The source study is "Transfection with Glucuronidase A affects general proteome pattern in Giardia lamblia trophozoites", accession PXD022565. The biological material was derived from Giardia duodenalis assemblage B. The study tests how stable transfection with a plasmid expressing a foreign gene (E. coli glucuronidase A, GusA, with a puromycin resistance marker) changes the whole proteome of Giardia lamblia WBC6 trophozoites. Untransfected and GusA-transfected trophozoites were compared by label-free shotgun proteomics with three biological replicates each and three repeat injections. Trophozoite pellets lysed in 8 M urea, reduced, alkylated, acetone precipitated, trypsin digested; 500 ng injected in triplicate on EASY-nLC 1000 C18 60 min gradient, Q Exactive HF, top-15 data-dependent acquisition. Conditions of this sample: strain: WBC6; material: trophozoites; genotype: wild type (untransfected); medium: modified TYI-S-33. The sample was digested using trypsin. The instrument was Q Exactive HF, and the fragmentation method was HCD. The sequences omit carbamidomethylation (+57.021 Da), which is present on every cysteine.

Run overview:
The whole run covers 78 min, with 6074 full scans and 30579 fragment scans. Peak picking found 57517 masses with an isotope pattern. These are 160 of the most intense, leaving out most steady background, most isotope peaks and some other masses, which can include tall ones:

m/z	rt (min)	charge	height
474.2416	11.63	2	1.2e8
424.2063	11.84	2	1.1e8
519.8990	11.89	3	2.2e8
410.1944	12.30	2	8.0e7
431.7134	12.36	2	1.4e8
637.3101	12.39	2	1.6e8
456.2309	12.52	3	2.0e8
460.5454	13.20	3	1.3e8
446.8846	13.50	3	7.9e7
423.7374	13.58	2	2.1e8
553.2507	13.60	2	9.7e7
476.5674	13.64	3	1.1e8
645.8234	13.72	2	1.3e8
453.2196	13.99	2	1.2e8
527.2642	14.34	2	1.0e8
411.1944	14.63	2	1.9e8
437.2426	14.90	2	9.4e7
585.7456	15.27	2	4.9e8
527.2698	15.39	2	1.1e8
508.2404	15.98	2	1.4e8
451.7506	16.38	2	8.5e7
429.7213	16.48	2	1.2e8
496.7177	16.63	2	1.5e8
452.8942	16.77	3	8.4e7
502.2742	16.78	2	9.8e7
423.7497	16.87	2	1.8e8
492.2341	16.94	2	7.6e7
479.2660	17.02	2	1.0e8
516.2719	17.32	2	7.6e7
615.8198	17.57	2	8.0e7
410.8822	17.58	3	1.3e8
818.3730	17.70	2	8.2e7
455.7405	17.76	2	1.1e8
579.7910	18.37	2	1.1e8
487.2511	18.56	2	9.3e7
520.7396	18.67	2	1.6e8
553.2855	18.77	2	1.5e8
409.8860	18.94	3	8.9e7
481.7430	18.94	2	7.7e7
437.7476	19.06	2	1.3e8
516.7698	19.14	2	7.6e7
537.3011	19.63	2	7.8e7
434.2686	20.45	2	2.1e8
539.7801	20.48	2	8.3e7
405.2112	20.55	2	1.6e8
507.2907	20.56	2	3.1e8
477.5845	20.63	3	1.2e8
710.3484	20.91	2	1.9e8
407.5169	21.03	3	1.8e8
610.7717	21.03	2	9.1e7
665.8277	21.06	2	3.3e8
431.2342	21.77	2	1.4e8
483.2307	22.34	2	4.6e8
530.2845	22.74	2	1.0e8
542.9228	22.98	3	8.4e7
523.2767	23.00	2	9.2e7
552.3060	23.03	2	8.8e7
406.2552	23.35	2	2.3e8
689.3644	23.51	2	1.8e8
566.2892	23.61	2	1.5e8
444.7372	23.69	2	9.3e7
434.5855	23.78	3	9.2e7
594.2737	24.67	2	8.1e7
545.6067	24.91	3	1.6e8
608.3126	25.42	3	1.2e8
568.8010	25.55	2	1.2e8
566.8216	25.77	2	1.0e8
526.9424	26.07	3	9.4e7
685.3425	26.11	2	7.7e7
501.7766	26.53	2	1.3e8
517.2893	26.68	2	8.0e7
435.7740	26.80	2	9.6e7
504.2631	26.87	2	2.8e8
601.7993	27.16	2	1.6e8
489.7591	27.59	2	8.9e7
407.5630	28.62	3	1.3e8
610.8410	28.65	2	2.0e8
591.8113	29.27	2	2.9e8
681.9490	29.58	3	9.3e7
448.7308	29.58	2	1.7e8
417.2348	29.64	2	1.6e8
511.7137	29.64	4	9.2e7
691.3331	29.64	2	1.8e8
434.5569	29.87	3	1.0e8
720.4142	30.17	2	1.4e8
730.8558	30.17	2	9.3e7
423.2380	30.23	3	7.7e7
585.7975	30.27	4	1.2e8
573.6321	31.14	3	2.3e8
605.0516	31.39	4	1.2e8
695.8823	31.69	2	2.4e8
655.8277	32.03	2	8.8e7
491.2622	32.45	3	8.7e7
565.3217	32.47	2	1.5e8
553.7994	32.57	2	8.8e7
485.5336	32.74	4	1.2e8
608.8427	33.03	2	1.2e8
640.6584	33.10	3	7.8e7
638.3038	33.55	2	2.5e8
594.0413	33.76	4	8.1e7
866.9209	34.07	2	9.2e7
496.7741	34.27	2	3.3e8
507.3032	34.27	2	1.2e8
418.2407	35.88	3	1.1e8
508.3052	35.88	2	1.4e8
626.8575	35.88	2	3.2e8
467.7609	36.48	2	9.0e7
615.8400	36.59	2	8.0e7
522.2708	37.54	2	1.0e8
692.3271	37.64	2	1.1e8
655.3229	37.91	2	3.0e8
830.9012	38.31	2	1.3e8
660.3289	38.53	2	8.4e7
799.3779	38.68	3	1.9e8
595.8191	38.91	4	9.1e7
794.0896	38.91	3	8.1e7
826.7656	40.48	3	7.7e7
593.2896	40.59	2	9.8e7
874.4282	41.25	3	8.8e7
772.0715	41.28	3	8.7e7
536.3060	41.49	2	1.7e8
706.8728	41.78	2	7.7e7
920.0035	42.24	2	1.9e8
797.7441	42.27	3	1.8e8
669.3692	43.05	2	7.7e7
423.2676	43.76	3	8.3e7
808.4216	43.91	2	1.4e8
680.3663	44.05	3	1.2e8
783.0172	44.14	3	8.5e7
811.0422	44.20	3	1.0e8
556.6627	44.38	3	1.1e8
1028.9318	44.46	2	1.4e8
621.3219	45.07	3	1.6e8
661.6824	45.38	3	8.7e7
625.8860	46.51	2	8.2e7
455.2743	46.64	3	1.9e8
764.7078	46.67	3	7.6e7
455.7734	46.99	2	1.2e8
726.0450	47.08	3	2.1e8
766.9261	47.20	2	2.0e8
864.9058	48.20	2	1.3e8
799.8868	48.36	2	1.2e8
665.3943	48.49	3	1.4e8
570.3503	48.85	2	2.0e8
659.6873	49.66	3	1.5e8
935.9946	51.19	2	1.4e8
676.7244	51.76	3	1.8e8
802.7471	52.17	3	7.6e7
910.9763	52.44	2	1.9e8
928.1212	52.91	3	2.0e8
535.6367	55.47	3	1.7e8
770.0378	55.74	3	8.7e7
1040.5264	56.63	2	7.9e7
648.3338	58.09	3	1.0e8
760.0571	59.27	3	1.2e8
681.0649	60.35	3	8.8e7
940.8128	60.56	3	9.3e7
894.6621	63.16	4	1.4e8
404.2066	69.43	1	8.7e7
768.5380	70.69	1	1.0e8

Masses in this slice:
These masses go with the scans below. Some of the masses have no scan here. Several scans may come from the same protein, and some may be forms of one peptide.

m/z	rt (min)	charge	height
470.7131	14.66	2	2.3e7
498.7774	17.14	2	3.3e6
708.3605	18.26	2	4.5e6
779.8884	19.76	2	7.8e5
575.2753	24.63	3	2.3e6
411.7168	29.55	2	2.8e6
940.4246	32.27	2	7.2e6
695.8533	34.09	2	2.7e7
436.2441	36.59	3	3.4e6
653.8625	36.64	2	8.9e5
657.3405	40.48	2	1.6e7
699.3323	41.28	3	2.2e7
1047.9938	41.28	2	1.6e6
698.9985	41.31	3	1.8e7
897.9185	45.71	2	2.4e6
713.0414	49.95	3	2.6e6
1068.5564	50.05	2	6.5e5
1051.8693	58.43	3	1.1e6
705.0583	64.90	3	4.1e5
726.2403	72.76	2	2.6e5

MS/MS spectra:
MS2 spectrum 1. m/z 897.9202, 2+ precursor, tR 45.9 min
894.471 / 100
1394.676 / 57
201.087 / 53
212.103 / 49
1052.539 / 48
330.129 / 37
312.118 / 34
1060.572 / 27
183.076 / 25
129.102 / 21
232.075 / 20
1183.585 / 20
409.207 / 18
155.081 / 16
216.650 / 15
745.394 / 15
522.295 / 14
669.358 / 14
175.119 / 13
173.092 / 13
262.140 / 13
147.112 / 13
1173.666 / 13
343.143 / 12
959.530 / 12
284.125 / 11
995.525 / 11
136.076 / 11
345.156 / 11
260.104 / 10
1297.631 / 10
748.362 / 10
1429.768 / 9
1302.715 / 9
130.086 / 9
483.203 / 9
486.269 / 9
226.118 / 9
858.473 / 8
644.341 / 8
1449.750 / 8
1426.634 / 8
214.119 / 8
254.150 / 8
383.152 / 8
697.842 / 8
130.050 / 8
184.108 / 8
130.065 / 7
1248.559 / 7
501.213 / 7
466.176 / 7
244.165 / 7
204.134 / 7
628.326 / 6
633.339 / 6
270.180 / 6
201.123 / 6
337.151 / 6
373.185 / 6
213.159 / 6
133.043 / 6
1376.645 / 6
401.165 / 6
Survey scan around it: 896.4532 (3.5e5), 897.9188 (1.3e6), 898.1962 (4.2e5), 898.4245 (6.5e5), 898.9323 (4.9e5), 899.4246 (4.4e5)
Peaks accounted for: 129.102 y1-H2O | 130.086 y1-NH3 | 147.112 y1 | 155.081 int PG | 173.092 a2 | 183.076 b2-H2O | 184.108 int PN-CO | 201.087 b2 | 212.103 int PN | 226.118 int PGA | 262.140 y2 | 312.118 b3-H2O | 330.129 b3 | 343.143 int PNM | 373.185 int PGAF | 383.152 b4-H2O | 401.165 b4 | 409.207 y3 | 486.269 int PGAFL | 501.213 int PNMGT | 522.295 y4 | 633.339 int PGAFLF | 669.358 y5 | 697.842 y13(2+) | 894.471 y8 | 995.525 y9 | 1052.539 y10 | 1183.585 y11 | 1297.631 y12 | 1394.676 y13
Rank 1: EAEAPNMGTPGAFLFDK (high, 99%)

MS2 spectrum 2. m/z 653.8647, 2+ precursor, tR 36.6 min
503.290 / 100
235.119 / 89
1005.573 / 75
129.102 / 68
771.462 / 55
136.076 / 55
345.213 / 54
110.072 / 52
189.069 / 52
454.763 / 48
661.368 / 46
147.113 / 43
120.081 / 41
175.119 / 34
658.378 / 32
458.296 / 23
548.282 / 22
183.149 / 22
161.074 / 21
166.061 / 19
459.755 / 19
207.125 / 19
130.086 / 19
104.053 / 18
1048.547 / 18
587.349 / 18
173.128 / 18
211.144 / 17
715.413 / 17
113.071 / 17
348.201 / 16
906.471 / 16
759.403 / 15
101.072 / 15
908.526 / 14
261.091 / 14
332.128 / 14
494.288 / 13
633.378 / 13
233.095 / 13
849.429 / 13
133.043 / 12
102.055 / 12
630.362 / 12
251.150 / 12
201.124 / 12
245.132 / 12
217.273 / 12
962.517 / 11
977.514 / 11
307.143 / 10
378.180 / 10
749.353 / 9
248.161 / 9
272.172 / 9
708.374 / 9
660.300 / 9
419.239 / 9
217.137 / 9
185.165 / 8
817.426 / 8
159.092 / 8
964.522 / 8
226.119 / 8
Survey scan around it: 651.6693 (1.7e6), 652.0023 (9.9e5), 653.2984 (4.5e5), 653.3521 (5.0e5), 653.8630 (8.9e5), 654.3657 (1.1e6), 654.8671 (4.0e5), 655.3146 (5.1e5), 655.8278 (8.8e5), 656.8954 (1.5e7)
Peaks accounted for: 102.055 imm(E) | 104.053 imm(M) | 110.072 imm(H) | 129.102 y1-H2O | 130.086 y1-NH3 | 147.113 y1 | 161.074 a2 | 183.149 int IP-CO | 189.069 b2 | 207.125 int PH-CO | 211.144 int IP | 217.137 int MI-CO | 235.119 int PH | 245.132 int MI | 248.161 y2 | 251.150 int HL | 345.213 y3 | 348.201 int IPH | 419.239 int PHLA | 454.763 y8(2+) | 458.296 y4 | 494.288 y9-H2O(2+) | 503.290 y9(2+) | 548.282 int PHLAE | 658.378 y6 | 661.368 int PHLAEL | 771.462 y7 | 849.429 b8 | 908.526 y8 | 962.517 b9 | 1005.573 y9
Rank 1: GMIPHLAELPTK (high, 99%)

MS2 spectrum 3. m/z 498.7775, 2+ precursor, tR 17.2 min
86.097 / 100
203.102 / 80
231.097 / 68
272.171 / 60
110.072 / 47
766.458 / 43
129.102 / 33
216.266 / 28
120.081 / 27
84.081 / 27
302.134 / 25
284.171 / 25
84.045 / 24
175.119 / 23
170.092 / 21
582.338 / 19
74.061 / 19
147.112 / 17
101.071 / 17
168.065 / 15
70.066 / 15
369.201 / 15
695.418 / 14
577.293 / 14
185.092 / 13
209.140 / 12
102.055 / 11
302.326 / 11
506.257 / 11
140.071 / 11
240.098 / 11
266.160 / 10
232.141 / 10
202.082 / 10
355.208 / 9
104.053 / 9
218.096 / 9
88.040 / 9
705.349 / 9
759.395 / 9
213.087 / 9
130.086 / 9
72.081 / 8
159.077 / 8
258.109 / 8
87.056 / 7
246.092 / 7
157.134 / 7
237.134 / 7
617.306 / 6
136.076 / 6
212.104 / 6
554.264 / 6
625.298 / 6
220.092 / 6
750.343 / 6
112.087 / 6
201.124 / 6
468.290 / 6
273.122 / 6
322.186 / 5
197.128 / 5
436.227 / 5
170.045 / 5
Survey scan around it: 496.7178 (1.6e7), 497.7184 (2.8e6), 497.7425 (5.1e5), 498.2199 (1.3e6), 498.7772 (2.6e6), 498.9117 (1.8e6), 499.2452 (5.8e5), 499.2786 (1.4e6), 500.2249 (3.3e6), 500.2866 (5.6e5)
Peaks accounted for: 74.061 a1 | 84.045 imm(E-H2O) | 84.081 imm(K-NH3) | 86.097 imm(L/I) | 87.056 imm(N) | 102.055 imm(E) | 110.072 imm(H) | 129.102 y1-H2O | 130.086 y1-NH3 | 147.112 y1 | 203.102 a2 | 213.087 b2-H2O | 231.097 b2 | 266.160 y2-H2O | 284.171 y2 | 302.134 b3 | 322.186 int LAH | 355.208 y3 | 436.227 int NLAH | 468.290 y4 | 582.338 y5 | 695.418 y6 | 766.458 y7
Rank 1: TEAINLAHK (high, 99%)

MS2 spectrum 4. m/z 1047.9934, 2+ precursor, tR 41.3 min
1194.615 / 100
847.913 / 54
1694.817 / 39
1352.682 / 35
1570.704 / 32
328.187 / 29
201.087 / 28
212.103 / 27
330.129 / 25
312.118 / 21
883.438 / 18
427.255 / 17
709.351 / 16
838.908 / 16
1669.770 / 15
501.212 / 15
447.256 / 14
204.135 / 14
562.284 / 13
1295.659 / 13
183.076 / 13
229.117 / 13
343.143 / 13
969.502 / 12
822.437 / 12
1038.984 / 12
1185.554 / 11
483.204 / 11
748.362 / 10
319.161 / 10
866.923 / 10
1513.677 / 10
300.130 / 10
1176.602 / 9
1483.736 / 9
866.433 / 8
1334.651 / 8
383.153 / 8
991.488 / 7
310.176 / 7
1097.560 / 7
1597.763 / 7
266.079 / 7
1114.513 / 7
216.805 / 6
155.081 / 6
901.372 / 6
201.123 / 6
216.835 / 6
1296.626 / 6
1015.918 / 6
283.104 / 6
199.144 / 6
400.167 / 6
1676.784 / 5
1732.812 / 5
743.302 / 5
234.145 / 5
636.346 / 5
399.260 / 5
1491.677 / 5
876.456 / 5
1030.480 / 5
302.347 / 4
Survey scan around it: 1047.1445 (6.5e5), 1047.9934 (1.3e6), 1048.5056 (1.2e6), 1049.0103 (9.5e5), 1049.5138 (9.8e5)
Relative to scan 1, this peptide measures about 300.15 Da heavier. Recurring here: scan 1's b2 and b3. Shifted by that mass: that scan's y1 to 447.256 (y4 here), y2 to 562.284 (y5 here), y3 to 709.351 (y6 here), y4 to 822.437 (y7 here), y5 to 969.502 (y8 here).
Peaks accounted for: 155.081 int PG | 183.076 b2-H2O | 201.087 b2 | 204.135 y2 | 212.103 int PN | 312.118 b3-H2O | 319.161 y3 | 330.129 b3 | 343.143 int PNM | 383.153 b4-H2O | 400.167 int PNMG | 447.256 y4 | 501.212 int PNMGT | 562.284 y5 | 709.351 y6 | 743.302 b7 | 822.437 y7 | 838.908 y16-H2O(2+) | 847.913 y16(2+) | 883.438 y17(2+) | 901.372 b9 | 969.502 y8 | 1038.984 prec-H2O(2+) | 1097.560 y10 | 1176.602 y11-H2O | 1194.615 y11 | 1295.659 y12 | 1352.682 y13 | 1483.736 y14 | 1597.763 y15 | 1694.817 y16
Rank 1: EAEAPNMGTPGAFLFDKDGK (high, 99%)
Probable second peptide in the scan: EVVVVGGGDVACEEATYLTK/2 at m/z 1048.51, with 229.117 b2 | 328.187 b3 | 427.255 b4 | 1114.513 y9 | 1513.677 y14 | 1570.704 y15 | 1669.770 y16

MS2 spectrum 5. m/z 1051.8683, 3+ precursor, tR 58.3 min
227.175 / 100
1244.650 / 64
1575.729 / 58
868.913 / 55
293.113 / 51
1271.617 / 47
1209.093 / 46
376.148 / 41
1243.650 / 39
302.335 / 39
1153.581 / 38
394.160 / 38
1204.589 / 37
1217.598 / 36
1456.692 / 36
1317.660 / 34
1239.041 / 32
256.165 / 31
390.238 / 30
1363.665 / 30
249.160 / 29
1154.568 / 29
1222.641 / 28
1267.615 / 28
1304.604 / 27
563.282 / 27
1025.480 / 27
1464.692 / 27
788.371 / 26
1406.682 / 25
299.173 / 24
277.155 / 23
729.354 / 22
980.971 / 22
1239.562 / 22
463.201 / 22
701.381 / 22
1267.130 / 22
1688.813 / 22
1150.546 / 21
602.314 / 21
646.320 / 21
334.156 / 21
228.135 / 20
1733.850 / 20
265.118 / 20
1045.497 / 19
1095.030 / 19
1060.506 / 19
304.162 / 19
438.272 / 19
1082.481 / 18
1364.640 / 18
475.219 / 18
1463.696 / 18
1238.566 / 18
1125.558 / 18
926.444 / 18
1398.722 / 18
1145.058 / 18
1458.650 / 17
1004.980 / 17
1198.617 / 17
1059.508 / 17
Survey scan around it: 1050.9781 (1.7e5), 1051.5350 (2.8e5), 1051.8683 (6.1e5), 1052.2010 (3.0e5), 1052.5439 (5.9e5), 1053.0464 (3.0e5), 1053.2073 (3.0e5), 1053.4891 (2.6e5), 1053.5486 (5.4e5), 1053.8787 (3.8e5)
Peaks accounted for: 227.175 b2 | 299.173 int QGI | 376.148 int YET-H2O | 390.238 b3 | 394.160 int YET | 602.314 b5-H2O | 646.320 y5 | 701.381 b6-H2O | 788.371 y12(2+) | 1059.508 y17-H2O(2+) | 1145.058 y19-NH3(2+) | 1153.581 y19(2+) | 1209.093 y20-NH3(2+) | 1217.598 y20(2+) | 1267.130 y21(2+) | 1317.660 y22(2+) | 1363.665 y10 | 1463.696 y24(2+) | 1575.729 y12 | 1688.813 y13
Rank 1: LLYETVQGIQYGVIPDRFNWNHYIDV selected as M+1 (fairly high, 90%)

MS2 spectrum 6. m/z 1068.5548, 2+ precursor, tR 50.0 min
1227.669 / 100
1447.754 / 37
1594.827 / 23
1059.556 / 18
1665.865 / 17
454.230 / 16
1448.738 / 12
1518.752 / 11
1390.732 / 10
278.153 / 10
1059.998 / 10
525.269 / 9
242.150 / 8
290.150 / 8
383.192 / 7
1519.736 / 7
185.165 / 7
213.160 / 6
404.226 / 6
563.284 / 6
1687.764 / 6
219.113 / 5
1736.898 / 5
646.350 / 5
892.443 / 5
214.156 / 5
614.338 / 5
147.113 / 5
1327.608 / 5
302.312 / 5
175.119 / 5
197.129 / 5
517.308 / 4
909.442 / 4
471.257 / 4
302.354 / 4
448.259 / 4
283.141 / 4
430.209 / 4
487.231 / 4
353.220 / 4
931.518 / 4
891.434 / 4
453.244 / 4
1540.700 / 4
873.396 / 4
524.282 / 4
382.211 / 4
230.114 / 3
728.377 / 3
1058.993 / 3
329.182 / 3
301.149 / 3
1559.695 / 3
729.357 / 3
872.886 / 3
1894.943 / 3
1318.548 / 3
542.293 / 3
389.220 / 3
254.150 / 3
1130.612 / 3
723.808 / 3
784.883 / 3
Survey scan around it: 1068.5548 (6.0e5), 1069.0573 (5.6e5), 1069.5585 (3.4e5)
Peaks accounted for: 175.119 y1 | 214.156 a2 | 219.113 int AF | 230.114 int SAA | 242.150 b2 | 290.150 int AAF | 301.149 int SAAA | 329.182 b3 | 382.211 b4-H2O | 383.192 b4-NH3 | 404.226 y4 | 453.244 b5-H2O | 454.230 b5-NH3 | 471.257 b5 | 517.308 y5 | 524.282 b6-H2O | 525.269 b6-NH3 | 542.293 b6 | 614.338 y13(2+) | 646.350 y6 | 728.377 b8-H2O | 729.357 b8-NH3 | 891.434 b9-H2O | 909.442 b9 | 931.518 y9 | 1059.556 prec-H2O(2+) | 1130.612 y12 | 1227.669 y13 | 1390.732 y14 | 1447.754 y15 | 1594.827 y16 | 1665.865 y17 | 1736.898 y18
Rank 1: QLSAAAFGYPAGATAIEIAASR (high, 99%)

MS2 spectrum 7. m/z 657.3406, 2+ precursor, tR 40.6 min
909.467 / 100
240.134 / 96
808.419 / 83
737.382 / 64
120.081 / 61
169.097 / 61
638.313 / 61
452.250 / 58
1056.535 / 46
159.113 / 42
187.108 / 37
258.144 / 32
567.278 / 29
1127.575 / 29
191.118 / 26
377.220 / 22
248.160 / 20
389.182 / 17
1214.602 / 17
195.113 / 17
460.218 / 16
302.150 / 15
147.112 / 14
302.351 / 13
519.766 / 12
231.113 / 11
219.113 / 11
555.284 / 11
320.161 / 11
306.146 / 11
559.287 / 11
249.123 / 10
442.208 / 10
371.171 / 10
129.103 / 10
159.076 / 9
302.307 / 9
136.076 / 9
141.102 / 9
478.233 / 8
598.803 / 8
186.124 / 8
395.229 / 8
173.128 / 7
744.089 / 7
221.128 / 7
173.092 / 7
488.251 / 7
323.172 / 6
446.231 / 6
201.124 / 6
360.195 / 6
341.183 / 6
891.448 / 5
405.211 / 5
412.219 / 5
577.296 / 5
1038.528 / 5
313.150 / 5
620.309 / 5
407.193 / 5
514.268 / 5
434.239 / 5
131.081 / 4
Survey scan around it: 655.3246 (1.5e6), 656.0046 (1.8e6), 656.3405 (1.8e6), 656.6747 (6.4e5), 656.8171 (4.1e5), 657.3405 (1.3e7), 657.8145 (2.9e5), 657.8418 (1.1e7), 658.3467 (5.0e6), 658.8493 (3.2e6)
Peaks accounted for: 120.081 imm(F) | 129.103 y1-H2O | 131.081 int SA-CO | 147.112 y1 | 159.076 int SA | 159.113 a2 | 169.097 b2-H2O | 173.092 int TA | 187.108 b2 | 191.118 int AF-CO | 219.113 int AF | 221.128 int FT-CO | 231.113 int FT-H2O | 240.134 b3-H2O | 248.160 y2 | 249.123 int FT | 258.144 b3 | 302.150 int AFT-H2O | 306.146 int SAF | 320.161 int AFT | 377.220 y3-H2O | 395.229 y3 | 405.211 b4 | 407.193 int SAFT | 434.239 y4-H2O | 446.231 y9-H2O(2+) | 452.250 y4 | 488.251 b5-H2O | 519.766 y10-H2O(2+) | 555.284 y11-H2O(2+) | 559.287 b6-H2O | 567.278 y5 | 577.296 b6 | 598.803 y12-H2O(2+) | 620.309 y6-H2O | 638.313 y6 | 737.382 y7 | 808.419 y8 | 891.448 y9-H2O | 909.467 y9 | 1038.528 y10-H2O | 1056.535 y10 | 1127.575 y11 | 1214.602 y12
Rank 1: VSAFTAVADGFTK (high, 99%)

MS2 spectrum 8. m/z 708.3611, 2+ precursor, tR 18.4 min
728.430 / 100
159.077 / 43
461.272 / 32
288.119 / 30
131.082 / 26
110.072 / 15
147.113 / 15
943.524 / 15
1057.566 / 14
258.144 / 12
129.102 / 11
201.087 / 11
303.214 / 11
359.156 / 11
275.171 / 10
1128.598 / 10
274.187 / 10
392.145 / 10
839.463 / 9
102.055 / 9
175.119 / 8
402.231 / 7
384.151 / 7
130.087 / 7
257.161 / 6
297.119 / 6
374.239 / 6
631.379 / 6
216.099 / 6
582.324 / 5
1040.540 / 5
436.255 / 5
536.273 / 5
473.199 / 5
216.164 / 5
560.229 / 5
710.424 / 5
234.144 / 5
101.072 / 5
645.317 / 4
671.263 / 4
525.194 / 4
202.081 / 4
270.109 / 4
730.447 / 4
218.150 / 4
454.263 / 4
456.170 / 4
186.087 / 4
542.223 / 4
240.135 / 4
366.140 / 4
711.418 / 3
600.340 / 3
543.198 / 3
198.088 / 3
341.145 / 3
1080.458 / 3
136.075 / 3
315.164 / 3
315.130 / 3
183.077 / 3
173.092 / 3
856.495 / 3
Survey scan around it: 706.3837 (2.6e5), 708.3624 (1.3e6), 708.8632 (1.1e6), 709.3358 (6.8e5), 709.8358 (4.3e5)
Peaks accounted for: 101.072 imm(Q) | 102.055 imm(E) | 129.102 y1-H2O | 130.087 y1-NH3 | 131.082 a2 | 147.113 y1 | 159.077 b2 | 173.092 int AE-CO | 183.077 int AE-H2O | 186.087 int AN | 198.088 int SQ-H2O | 201.087 int AE | 202.081 int NS | 216.099 int SQ | 257.161 y2-H2O | 258.144 y2-NH3 | 270.109 b3-H2O | 275.171 y2 | 288.119 b3 | 297.119 int EAN-H2O | 315.130 int EAN | 315.164 int SVQ | 341.145 b4-H2O | 359.156 b4 | 374.239 y3 | 454.263 int PGISV | 456.170 b5-NH3 | 461.272 y4 | 473.199 b5 | 542.223 b6-H2O | 560.229 b6 | 582.324 int PGISVQ | 631.379 y6 | 671.263 b7-NH3 | 710.424 y7-H2O | 728.430 y7 | 839.463 y8-NH3 | 856.495 y8 | 943.524 y9 | 1040.540 y10-NH3 | 1057.566 y10 | 1128.598 y11
Rank 1: SAEANSQPGISVQK (high, 99%)

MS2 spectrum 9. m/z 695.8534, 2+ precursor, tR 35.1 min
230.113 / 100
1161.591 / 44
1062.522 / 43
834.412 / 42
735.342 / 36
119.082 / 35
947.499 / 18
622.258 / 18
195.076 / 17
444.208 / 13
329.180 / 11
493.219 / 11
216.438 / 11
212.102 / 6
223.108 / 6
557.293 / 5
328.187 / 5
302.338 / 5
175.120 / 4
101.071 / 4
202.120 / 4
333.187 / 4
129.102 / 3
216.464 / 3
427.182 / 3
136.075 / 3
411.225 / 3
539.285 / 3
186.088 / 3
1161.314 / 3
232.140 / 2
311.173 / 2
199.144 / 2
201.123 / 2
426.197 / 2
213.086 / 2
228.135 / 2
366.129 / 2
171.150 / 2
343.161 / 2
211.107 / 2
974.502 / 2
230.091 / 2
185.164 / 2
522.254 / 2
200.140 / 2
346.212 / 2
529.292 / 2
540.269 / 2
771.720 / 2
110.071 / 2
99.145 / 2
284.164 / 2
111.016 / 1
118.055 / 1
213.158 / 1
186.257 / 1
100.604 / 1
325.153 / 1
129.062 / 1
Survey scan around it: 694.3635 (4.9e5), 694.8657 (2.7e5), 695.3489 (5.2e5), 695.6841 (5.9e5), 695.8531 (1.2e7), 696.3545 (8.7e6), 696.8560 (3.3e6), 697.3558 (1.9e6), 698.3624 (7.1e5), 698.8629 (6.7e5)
Peaks accounted for: 101.071 imm(Q) | 175.120 y1 | 185.164 int IV-CO | 200.140 int QV-CO | 202.120 a2 | 212.102 b2-H2O | 213.086 b2-NH3 | 213.158 int IV | 228.135 int QV | 230.113 b2 | 232.140 y2 | 311.173 b3-H2O | 328.187 int VDI | 329.180 b3 | 333.187 y3 | 343.161 int QVD | 426.197 b4-H2O | 427.182 b4-NH3 | 444.208 b4 | 493.219 y4 | 539.285 b5-H2O | 540.269 b5-NH3 | 557.293 b5 | 622.258 y5 | 735.342 y6 | 834.412 y7 | 947.499 y8 | 1062.522 y9 | 1161.591 y10
Rank 1: TQVDIVLECTGR (high, 99%)

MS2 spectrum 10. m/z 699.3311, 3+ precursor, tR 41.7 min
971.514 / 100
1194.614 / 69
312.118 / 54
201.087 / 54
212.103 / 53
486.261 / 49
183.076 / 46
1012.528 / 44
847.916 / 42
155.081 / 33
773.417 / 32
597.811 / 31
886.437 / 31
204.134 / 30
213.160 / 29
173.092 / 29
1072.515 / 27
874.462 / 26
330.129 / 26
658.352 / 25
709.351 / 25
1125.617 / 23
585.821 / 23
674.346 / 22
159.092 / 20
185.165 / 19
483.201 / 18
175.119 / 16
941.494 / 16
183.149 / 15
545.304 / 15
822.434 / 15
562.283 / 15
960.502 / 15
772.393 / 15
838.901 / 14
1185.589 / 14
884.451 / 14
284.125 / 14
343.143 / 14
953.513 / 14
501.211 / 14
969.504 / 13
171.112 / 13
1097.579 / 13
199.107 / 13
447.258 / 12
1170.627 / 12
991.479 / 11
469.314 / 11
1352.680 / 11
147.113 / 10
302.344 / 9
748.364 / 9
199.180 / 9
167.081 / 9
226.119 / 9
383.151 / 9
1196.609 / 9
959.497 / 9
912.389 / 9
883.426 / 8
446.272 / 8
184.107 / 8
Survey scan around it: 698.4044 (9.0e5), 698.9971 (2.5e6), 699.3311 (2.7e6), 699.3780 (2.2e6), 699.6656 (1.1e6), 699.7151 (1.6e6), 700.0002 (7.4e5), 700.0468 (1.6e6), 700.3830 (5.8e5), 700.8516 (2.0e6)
Peaks accounted for: 147.113 y1 | 173.092 a2 | 183.076 b2-H2O | 201.087 b2 | 204.134 y2 | 226.119 int PGA | 312.118 b3-H2O | 330.129 b3 | 343.143 int PNM | 447.258 y4 | 501.211 int PNMGT | 562.283 y5 | 597.811 y11(2+) | 709.351 y6 | 822.434 y7 | 838.901 y16-H2O(2+) | 847.916 y16(2+) | 883.426 y17(2+) | 969.504 y8 | 1194.614 y11 | 1352.680 y13
Rank 1: EAEAPNMGTPGAFLFDKDGK selected as M+1 (high, 99%)

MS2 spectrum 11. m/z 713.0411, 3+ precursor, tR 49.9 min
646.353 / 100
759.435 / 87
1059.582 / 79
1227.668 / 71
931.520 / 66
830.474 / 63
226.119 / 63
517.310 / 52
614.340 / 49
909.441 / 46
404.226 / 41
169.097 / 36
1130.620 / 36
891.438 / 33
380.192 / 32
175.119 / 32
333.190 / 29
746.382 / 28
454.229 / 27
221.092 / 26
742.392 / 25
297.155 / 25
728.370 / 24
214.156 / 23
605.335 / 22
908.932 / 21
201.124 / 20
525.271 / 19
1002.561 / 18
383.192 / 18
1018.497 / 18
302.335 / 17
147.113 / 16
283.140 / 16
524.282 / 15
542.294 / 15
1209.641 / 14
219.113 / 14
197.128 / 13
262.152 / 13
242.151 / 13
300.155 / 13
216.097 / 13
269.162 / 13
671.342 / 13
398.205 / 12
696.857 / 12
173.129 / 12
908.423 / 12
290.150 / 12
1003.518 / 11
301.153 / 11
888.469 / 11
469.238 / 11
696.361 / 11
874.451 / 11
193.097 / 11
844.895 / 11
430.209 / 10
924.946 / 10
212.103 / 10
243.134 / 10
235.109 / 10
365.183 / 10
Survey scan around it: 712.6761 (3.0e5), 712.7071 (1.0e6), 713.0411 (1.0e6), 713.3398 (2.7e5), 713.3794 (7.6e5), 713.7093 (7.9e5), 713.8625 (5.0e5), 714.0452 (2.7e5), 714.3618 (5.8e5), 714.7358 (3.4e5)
Peaks accounted for: 169.097 int PA | 173.129 int LS-CO | 175.119 y1 | 193.097 int GY-CO | 201.124 int LS | 214.156 a2 | 219.113 int AF | 221.092 int GY | 226.119 int PAG | 242.151 b2 | 243.134 int IE | 262.152 y2 | 290.150 int AAF | 297.155 int PAGA | 301.153 int SAAA | 333.190 y3 | 383.192 b4-NH3 | 398.205 int PAGAT | 404.226 y4 | 454.229 b5-NH3 | 469.238 int PAGATA | 517.310 y5 | 524.282 b6-H2O | 525.271 b6-NH3 | 542.294 b6 | 605.335 y13-H2O(2+) | 614.340 y13(2+) | 646.353 y6 | 728.370 b8-H2O | 746.382 b8 | 759.435 y7 | 830.474 y8 | 891.438 b9-H2O | 909.441 b9 | 931.520 y9 | 1002.561 y10 | 1059.582 y11 | 1130.620 y12 | 1227.668 y13
Rank 1: QLSAAAFGYPAGATAIEIAASR selected as M+1 (high, 99%)

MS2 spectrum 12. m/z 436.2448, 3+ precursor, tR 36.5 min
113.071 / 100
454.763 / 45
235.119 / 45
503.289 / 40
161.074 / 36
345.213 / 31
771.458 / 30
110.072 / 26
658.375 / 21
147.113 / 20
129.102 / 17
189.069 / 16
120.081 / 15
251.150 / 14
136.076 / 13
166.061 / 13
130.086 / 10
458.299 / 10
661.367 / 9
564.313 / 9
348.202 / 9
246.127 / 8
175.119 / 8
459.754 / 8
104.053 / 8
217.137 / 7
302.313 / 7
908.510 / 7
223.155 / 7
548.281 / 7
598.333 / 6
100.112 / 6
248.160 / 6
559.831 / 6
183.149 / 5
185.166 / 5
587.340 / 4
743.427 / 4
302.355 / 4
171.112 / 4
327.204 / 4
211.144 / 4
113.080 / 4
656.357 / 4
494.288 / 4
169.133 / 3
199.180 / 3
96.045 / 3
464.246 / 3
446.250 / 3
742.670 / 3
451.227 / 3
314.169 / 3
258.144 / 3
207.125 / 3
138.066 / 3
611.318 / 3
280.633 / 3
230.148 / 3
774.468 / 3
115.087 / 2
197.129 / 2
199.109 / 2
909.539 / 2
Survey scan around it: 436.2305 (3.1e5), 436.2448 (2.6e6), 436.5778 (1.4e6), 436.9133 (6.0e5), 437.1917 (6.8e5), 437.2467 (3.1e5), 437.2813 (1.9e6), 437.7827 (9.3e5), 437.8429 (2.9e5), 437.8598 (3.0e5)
Same neutral mass as scan 2, at another charge and at about the same time. Recurring here: that scan's y2, y3, y4, y6, y7, y8, y8(2+) and y9(2+).
Peaks accounted for: 104.053 imm(M) | 110.072 imm(H) | 129.102 y1-H2O | 130.086 y1-NH3 | 147.113 y1 | 161.074 a2 | 171.112 int PT-CO | 183.149 int IP-CO | 189.069 b2 | 199.109 int PT | 207.125 int PH-CO | 211.144 int IP | 223.155 int HL-CO | 230.148 y2-H2O | 235.119 int PH | 248.160 y2 | 251.150 int HL | 314.169 int LAE | 327.204 y3-H2O | 345.213 y3 | 348.202 int IPH | 446.250 y8-NH3(2+) | 451.227 int HLAE | 454.763 y8(2+) | 458.299 y4 | 494.288 y9-H2O(2+) | 503.289 y9(2+) | 548.281 int PHLAE | 559.831 y10(2+) | 587.340 y5 | 658.375 y6 | 661.367 int PHLAEL | 771.458 y7 | 908.510 y8
Rank 1: GMIPHLAELPTK (high, 99%)

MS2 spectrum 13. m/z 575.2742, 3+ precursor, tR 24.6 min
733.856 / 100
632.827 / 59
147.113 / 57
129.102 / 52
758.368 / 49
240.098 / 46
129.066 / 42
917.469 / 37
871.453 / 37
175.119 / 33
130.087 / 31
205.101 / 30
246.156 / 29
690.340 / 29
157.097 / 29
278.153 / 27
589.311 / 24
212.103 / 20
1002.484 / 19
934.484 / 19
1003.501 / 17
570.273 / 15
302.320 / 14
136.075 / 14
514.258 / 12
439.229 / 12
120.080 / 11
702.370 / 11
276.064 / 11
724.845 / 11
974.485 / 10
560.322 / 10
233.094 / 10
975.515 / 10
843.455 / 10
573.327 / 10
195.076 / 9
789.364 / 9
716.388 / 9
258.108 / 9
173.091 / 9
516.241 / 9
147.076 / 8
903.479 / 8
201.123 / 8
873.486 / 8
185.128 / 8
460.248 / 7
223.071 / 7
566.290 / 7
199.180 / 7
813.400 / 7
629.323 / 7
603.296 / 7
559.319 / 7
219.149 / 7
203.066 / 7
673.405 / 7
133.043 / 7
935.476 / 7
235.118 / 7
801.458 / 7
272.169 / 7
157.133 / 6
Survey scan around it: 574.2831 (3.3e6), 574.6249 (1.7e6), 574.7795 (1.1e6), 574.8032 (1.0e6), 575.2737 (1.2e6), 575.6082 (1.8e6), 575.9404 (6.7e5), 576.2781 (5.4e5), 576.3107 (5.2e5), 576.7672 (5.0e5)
Peaks accounted for: 136.075 imm(Y) | 175.119 y1 | 240.098 b2-H2O | 258.108 b2 | 439.229 y3 | 570.273 y4 | 589.311 y10(2+) | 632.827 y11(2+) | 690.340 y12(2+) | 724.845 y13-H2O(2+) | 733.856 y13(2+) | 934.484 y8
Rank 1: EQSDSSRPGPLMTYR (high, 99%)

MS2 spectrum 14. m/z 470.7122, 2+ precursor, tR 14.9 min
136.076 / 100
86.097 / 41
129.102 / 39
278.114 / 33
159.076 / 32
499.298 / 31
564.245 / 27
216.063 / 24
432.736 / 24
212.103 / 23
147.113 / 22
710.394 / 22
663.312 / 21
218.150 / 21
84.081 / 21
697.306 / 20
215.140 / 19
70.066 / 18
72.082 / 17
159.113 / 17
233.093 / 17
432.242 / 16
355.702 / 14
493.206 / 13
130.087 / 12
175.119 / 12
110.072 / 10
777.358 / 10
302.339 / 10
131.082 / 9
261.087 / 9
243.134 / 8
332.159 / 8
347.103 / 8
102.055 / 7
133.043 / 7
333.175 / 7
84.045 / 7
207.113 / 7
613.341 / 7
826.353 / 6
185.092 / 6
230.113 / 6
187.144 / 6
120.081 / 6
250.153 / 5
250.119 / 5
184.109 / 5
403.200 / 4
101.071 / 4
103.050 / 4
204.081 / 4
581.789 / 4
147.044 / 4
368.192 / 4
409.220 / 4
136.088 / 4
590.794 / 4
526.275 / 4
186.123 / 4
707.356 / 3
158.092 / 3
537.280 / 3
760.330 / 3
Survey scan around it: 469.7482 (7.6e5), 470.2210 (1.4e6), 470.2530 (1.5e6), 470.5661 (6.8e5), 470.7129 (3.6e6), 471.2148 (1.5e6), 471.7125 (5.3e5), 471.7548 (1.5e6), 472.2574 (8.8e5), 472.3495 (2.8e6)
Peaks accounted for: 72.082 imm(V) | 84.081 imm(K-NH3) | 129.102 y1-H2O | 130.087 y1-NH3 | 133.043 imm(C(cam)) | 136.076 imm(Y) | 147.113 y1 | 218.150 y2 | 250.119 a2 | 261.087 b2-NH3 | 278.114 b2 | 332.159 y6(2+) | 333.175 y3 | 347.103 int ACD | 493.206 y4 | 564.245 y5 | 663.312 y6 | 760.330 y7-NH3 | 777.358 y7
Rank 1: YNVACDAK (high, 99%)

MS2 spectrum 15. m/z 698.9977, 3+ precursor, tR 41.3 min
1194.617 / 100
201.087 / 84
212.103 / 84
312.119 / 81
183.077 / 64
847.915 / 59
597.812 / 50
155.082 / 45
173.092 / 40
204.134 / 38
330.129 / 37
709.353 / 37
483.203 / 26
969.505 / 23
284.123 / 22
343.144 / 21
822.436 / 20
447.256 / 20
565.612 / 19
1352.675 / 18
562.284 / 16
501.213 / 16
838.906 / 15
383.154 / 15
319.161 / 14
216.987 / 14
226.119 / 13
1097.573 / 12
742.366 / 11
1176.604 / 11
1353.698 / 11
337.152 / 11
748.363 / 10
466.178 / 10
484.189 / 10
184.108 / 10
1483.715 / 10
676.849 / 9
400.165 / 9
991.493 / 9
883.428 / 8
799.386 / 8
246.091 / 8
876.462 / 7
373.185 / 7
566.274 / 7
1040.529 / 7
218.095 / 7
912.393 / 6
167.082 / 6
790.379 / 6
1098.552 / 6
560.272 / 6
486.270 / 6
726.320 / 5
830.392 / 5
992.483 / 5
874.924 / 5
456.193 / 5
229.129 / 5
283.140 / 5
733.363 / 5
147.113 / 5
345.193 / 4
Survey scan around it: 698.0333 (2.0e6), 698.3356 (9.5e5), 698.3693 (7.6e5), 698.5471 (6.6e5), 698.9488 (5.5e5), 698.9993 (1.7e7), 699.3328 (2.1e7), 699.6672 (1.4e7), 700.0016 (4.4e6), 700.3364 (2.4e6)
The same neutral mass as scan 4, at another charge and at about the same time. Recurring here: scan 4's y7, y8, y10, y11, y13, y14, y16(2+) and y17(2+).
Peaks accounted for: 147.113 y1 | 155.082 int PG | 173.092 a2 | 183.077 b2-H2O | 184.108 int PN-CO | 201.087 b2 | 204.134 y2 | 212.103 int PN | 218.095 int NM-CO | 226.119 int PGA | 246.091 int NM | 283.140 int APN | 312.119 b3-H2O | 319.161 y3 | 330.129 b3 | 343.144 int PNM | 373.185 int PGAF | 383.154 b4-H2O | 400.165 int PNMG | 447.256 y4 | 486.270 int PGAFL | 501.213 int PNMGT | 562.284 y5 | 597.812 y11(2+) | 676.849 y13(2+) | 709.353 y6 | 733.363 y14-H2O(2+) | 742.366 y14(2+) | 790.379 y15-H2O(2+) | 799.386 y15(2+) | 822.436 y7 | 838.906 y16-H2O(2+) | 847.915 y16(2+) | 874.924 y17-NH3(2+) | 883.428 y17(2+) | 969.505 y8 | 1097.573 y10 | 1176.604 y11-H2O | 1194.617 y11 | 1352.675 y13 | 1483.715 y14
Rank 1: EAEAPNMGTPGAFLFDKDGK (high, 99%)

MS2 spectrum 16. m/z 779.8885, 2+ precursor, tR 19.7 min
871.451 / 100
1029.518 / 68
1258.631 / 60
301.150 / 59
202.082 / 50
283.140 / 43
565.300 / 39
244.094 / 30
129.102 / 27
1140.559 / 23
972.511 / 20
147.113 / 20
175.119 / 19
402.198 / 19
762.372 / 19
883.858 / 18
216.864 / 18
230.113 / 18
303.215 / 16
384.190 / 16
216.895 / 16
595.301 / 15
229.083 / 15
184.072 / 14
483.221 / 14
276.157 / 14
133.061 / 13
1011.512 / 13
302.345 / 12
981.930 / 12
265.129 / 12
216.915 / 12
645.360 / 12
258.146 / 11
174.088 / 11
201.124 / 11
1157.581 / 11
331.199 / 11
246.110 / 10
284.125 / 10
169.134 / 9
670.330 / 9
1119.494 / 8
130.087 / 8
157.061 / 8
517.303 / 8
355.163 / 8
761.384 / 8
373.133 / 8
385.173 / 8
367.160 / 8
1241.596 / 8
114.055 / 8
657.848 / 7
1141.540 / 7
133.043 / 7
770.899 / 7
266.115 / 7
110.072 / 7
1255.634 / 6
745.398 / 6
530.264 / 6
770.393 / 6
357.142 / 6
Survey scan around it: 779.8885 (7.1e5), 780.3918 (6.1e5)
Peaks accounted for: 129.102 y1-H2O | 130.087 y1-NH3 | 147.113 y1 | 174.088 a2 | 184.072 b2-H2O | 201.124 int VT | 202.082 b2 | 230.113 int TQ | 258.146 y2-H2O | 276.157 y2 | 283.140 b3-H2O | 284.125 b3-NH3 | 301.150 b3 | 355.163 int PEQ | 384.190 b4-H2O | 385.173 b4-NH3 | 402.198 b4 | 483.221 int PEQQ | 517.303 y4 | 530.264 b5 | 645.360 y5 | 770.899 prec-H2O(2+) | 871.451 y7 | 972.511 y8 | 1011.512 y9-H2O | 1029.518 y9 | 1140.559 y10-NH3 | 1157.581 y10 | 1241.596 y11-NH3 | 1258.631 y11
Rank 1: NSVTQGTPEQQIEK (high, 99%)

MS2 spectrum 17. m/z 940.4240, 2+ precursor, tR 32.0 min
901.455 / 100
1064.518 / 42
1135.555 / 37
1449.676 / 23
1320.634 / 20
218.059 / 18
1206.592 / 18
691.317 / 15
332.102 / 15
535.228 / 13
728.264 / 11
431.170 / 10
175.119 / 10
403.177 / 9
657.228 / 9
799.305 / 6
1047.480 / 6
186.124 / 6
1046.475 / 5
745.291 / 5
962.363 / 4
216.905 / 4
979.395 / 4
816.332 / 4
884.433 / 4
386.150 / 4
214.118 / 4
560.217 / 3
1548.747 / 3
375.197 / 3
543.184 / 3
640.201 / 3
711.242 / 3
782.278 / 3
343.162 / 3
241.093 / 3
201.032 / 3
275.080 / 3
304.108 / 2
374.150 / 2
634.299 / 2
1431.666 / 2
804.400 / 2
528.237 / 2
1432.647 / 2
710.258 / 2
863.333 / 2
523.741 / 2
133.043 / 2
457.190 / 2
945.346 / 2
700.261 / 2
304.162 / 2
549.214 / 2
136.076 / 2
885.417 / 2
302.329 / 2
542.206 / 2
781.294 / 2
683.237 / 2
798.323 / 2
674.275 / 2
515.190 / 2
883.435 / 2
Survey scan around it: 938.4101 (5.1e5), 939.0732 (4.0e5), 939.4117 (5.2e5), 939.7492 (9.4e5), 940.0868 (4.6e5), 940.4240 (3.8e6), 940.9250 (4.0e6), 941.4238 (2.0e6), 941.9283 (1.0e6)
Peaks accounted for: 133.043 imm(C(cam)) | 136.076 imm(Y) | 175.119 y1 | 186.124 int NV-CO | 214.118 int NV | 218.059 b2 | 275.080 int CN | 304.108 a3 | 304.162 y2 | 332.102 b3 | 343.162 int NVE | 374.150 int CNV | 375.197 y3 | 403.177 a4 | 431.170 b4 | 535.228 y4 | 542.206 b5-H2O | 543.184 b5-NH3 | 560.217 b5 | 634.299 y5 | 657.228 b6-NH3 | 691.317 y6 | 728.264 b7-NH3 | 745.291 b7 | 798.323 b8-H2O | 799.305 b8-NH3 | 804.400 y7 | 816.332 b8 | 884.433 y8-NH3 | 901.455 y8 | 962.363 b9-NH3 | 979.395 b9 | 1064.518 y9 | 1135.555 y10 | 1206.592 y11 | 1320.634 y12 | 1431.666 y13-H2O | 1432.647 y13-NH3 | 1449.676 y13 | 1548.747 y14
Rank 1: GCNVENAAYPIGVCAER (high, 99%)

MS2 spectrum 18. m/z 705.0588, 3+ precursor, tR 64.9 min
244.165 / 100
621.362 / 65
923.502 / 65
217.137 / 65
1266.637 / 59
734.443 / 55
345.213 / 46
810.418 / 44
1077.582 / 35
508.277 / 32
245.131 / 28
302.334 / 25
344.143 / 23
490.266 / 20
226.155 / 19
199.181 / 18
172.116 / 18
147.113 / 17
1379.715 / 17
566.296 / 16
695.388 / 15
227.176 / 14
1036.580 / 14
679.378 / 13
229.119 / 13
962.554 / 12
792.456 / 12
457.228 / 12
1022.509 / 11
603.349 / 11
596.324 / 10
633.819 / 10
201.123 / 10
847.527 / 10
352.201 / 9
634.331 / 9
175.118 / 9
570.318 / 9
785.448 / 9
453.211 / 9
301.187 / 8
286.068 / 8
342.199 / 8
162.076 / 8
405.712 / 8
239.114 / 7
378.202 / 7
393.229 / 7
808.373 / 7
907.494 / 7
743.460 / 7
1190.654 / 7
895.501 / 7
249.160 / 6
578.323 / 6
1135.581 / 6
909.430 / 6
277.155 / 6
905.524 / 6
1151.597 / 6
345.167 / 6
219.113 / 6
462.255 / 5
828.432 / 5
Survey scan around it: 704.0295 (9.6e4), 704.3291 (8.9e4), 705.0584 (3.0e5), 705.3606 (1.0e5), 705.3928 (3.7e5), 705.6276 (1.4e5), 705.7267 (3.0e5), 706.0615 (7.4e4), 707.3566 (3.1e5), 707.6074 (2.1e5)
Peaks accounted for: 147.113 y1 | 199.181 int LL-CO | 201.123 int DL-CO | 217.137 a2 | 226.155 y2-H2O | 227.176 int LL | 229.119 int DL | 239.114 int TH | 244.165 y2 | 245.131 b2 | 249.160 int LY-CO | 277.155 int LY | 342.199 int DLI | 344.143 int IDD | 345.213 y3 | 378.202 int LYT | 405.712 b7(2+) | 453.211 int THVD | 457.228 int DLID | 462.255 b8(2+) | 490.266 y4-H2O | 508.277 y4 | 596.324 b5 | 603.349 y5-H2O | 621.362 y5 | 633.819 b11(2+) | 695.388 b6 | 734.443 y6 | 810.418 b7 | 847.527 y7 | 895.501 a8 | 923.502 b8 | 962.554 y8 | 1036.580 b9 | 1077.582 y9 | 1151.597 b10 | 1190.654 y10 | 1266.637 b11 | 1379.715 b12
Rank 1: MLLTHVDLIDDLLLYTPK (high, 99%)

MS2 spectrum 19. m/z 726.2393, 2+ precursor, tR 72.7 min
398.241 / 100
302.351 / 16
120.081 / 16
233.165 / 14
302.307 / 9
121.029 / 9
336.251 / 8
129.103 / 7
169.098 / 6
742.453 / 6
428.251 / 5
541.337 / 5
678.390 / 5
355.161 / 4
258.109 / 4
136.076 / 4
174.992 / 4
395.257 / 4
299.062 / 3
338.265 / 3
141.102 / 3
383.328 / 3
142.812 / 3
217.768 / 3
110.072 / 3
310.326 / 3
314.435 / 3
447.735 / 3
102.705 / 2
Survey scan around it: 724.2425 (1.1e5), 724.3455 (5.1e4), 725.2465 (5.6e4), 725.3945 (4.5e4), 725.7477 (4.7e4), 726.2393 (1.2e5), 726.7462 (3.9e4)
Peaks accounted for: nothing assigned
Rank 1: unknown

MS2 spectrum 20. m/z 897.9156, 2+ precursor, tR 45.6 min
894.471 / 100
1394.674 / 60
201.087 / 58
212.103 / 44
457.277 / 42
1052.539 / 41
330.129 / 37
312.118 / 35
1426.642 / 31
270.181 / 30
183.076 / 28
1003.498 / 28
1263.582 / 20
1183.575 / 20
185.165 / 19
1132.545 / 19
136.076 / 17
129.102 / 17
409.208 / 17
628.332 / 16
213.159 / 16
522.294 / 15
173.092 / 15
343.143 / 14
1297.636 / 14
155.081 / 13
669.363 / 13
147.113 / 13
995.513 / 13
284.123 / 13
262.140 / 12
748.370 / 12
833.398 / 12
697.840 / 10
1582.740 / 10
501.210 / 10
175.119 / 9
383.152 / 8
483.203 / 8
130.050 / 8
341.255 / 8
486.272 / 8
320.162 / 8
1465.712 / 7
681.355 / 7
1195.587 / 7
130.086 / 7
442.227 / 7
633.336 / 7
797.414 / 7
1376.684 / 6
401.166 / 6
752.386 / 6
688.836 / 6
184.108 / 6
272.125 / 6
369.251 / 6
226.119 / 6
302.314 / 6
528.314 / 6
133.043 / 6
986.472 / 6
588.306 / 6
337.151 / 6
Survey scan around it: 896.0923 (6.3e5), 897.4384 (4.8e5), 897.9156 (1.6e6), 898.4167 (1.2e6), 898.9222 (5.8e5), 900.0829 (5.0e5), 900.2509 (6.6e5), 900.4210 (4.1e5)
The same precursor as scan 1 and at about the same time. The peaks in common include that scan's y4, y5, y8, y9, y10, y11, y13 and y13(2+).
Peaks accounted for: 129.102 y1-H2O | 130.086 y1-NH3 | 147.113 y1 | 155.081 int PG | 173.092 a2 | 183.076 b2-H2O | 184.108 int PN-CO | 201.087 b2 | 212.103 int PN | 226.119 int PGA | 262.140 y2 | 272.125 int AEA | 312.118 b3-H2O | 330.129 b3 | 343.143 int PNM | 383.152 b4-H2O | 401.166 b4 | 409.208 y3 | 486.272 int PGAFL | 501.210 int PNMGT | 522.294 y4 | 633.336 int PGAFLF | 669.363 y5 | 688.836 y13-H2O(2+) | 697.840 y13(2+) | 797.414 y7 | 833.398 y16(2+) | 894.471 y8 | 995.513 y9 | 1052.539 y10 | 1183.575 y11 | 1394.674 y13 | 1465.712 y14
Rank 1: EAEAPNMGTPGAFLFDK (fairly high, 90%)
Probable second peptide in the scan: VIGVYMEGLNMNEGIR/2 at m/z 897.95, with 175.119 y1 | 213.159 b2 | 270.181 b3 | 369.251 b4 | 588.306 y5 | 1003.498 y9 | 1132.545 y10 | 1263.582 y11 | 1426.642 y12 | 1582.740 y14

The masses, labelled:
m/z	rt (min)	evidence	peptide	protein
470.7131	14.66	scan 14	YNVACDAK	Thioredoxin-like protein (A0A132NRN3)
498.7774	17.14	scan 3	TEAINLAHK	-
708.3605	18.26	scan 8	SAEANSQPGISVQK	-
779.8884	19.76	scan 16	NSVTQGTPEQQIEK	-
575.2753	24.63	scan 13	EQSDSSRPGPLMTYR	-
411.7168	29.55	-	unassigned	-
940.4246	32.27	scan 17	GCNVENAAYPIGVCAER	-
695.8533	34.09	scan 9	TQVDIVLECTGR	-
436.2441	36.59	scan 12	GMIPHLAELPTK	Thioredoxin-like protein (A0A132NRN3)
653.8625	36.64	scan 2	GMIPHLAELPTK	Thioredoxin-like protein (A0A132NRN3)
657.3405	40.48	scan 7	VSAFTAVADGFTK	-
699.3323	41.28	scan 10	EAEAPNMGTPGAFLFDKDGK selected as M+1	Thioredoxin-like protein (A0A132NRN3)
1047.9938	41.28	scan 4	EAEAPNMGTPGAFLFDKDGK	Thioredoxin-like protein (A0A132NRN3)
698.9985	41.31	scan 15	EAEAPNMGTPGAFLFDKDGK	Thioredoxin-like protein (A0A132NRN3)
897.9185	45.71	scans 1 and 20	EAEAPNMGTPGAFLFDK	Thioredoxin-like protein (A0A132NRN3)
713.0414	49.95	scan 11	QLSAAAFGYPAGATAIEIAASR selected as M+1	-
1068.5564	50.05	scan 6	QLSAAAFGYPAGATAIEIAASR	-
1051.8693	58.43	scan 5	LLYETVQGIQYGVIPDRFNWNHYIDV selected as M+1	-
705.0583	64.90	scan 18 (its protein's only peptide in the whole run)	MLLTHVDLIDDLLLYTPK	DNA-directed RNA polymerases I, II, and III subunit RPABC5 (A0A132NNR4) (rests on one peptide)
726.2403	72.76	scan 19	unassigned	-

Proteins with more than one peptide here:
- Scans 1, 2, 4, 10, 12, 14, 15 and 20: 4 peptides of Thioredoxin-like protein (QR46_3272, A0A132NRN3). These scans cover residues 37-48, 78-85 and 93-112 of its 134 residues.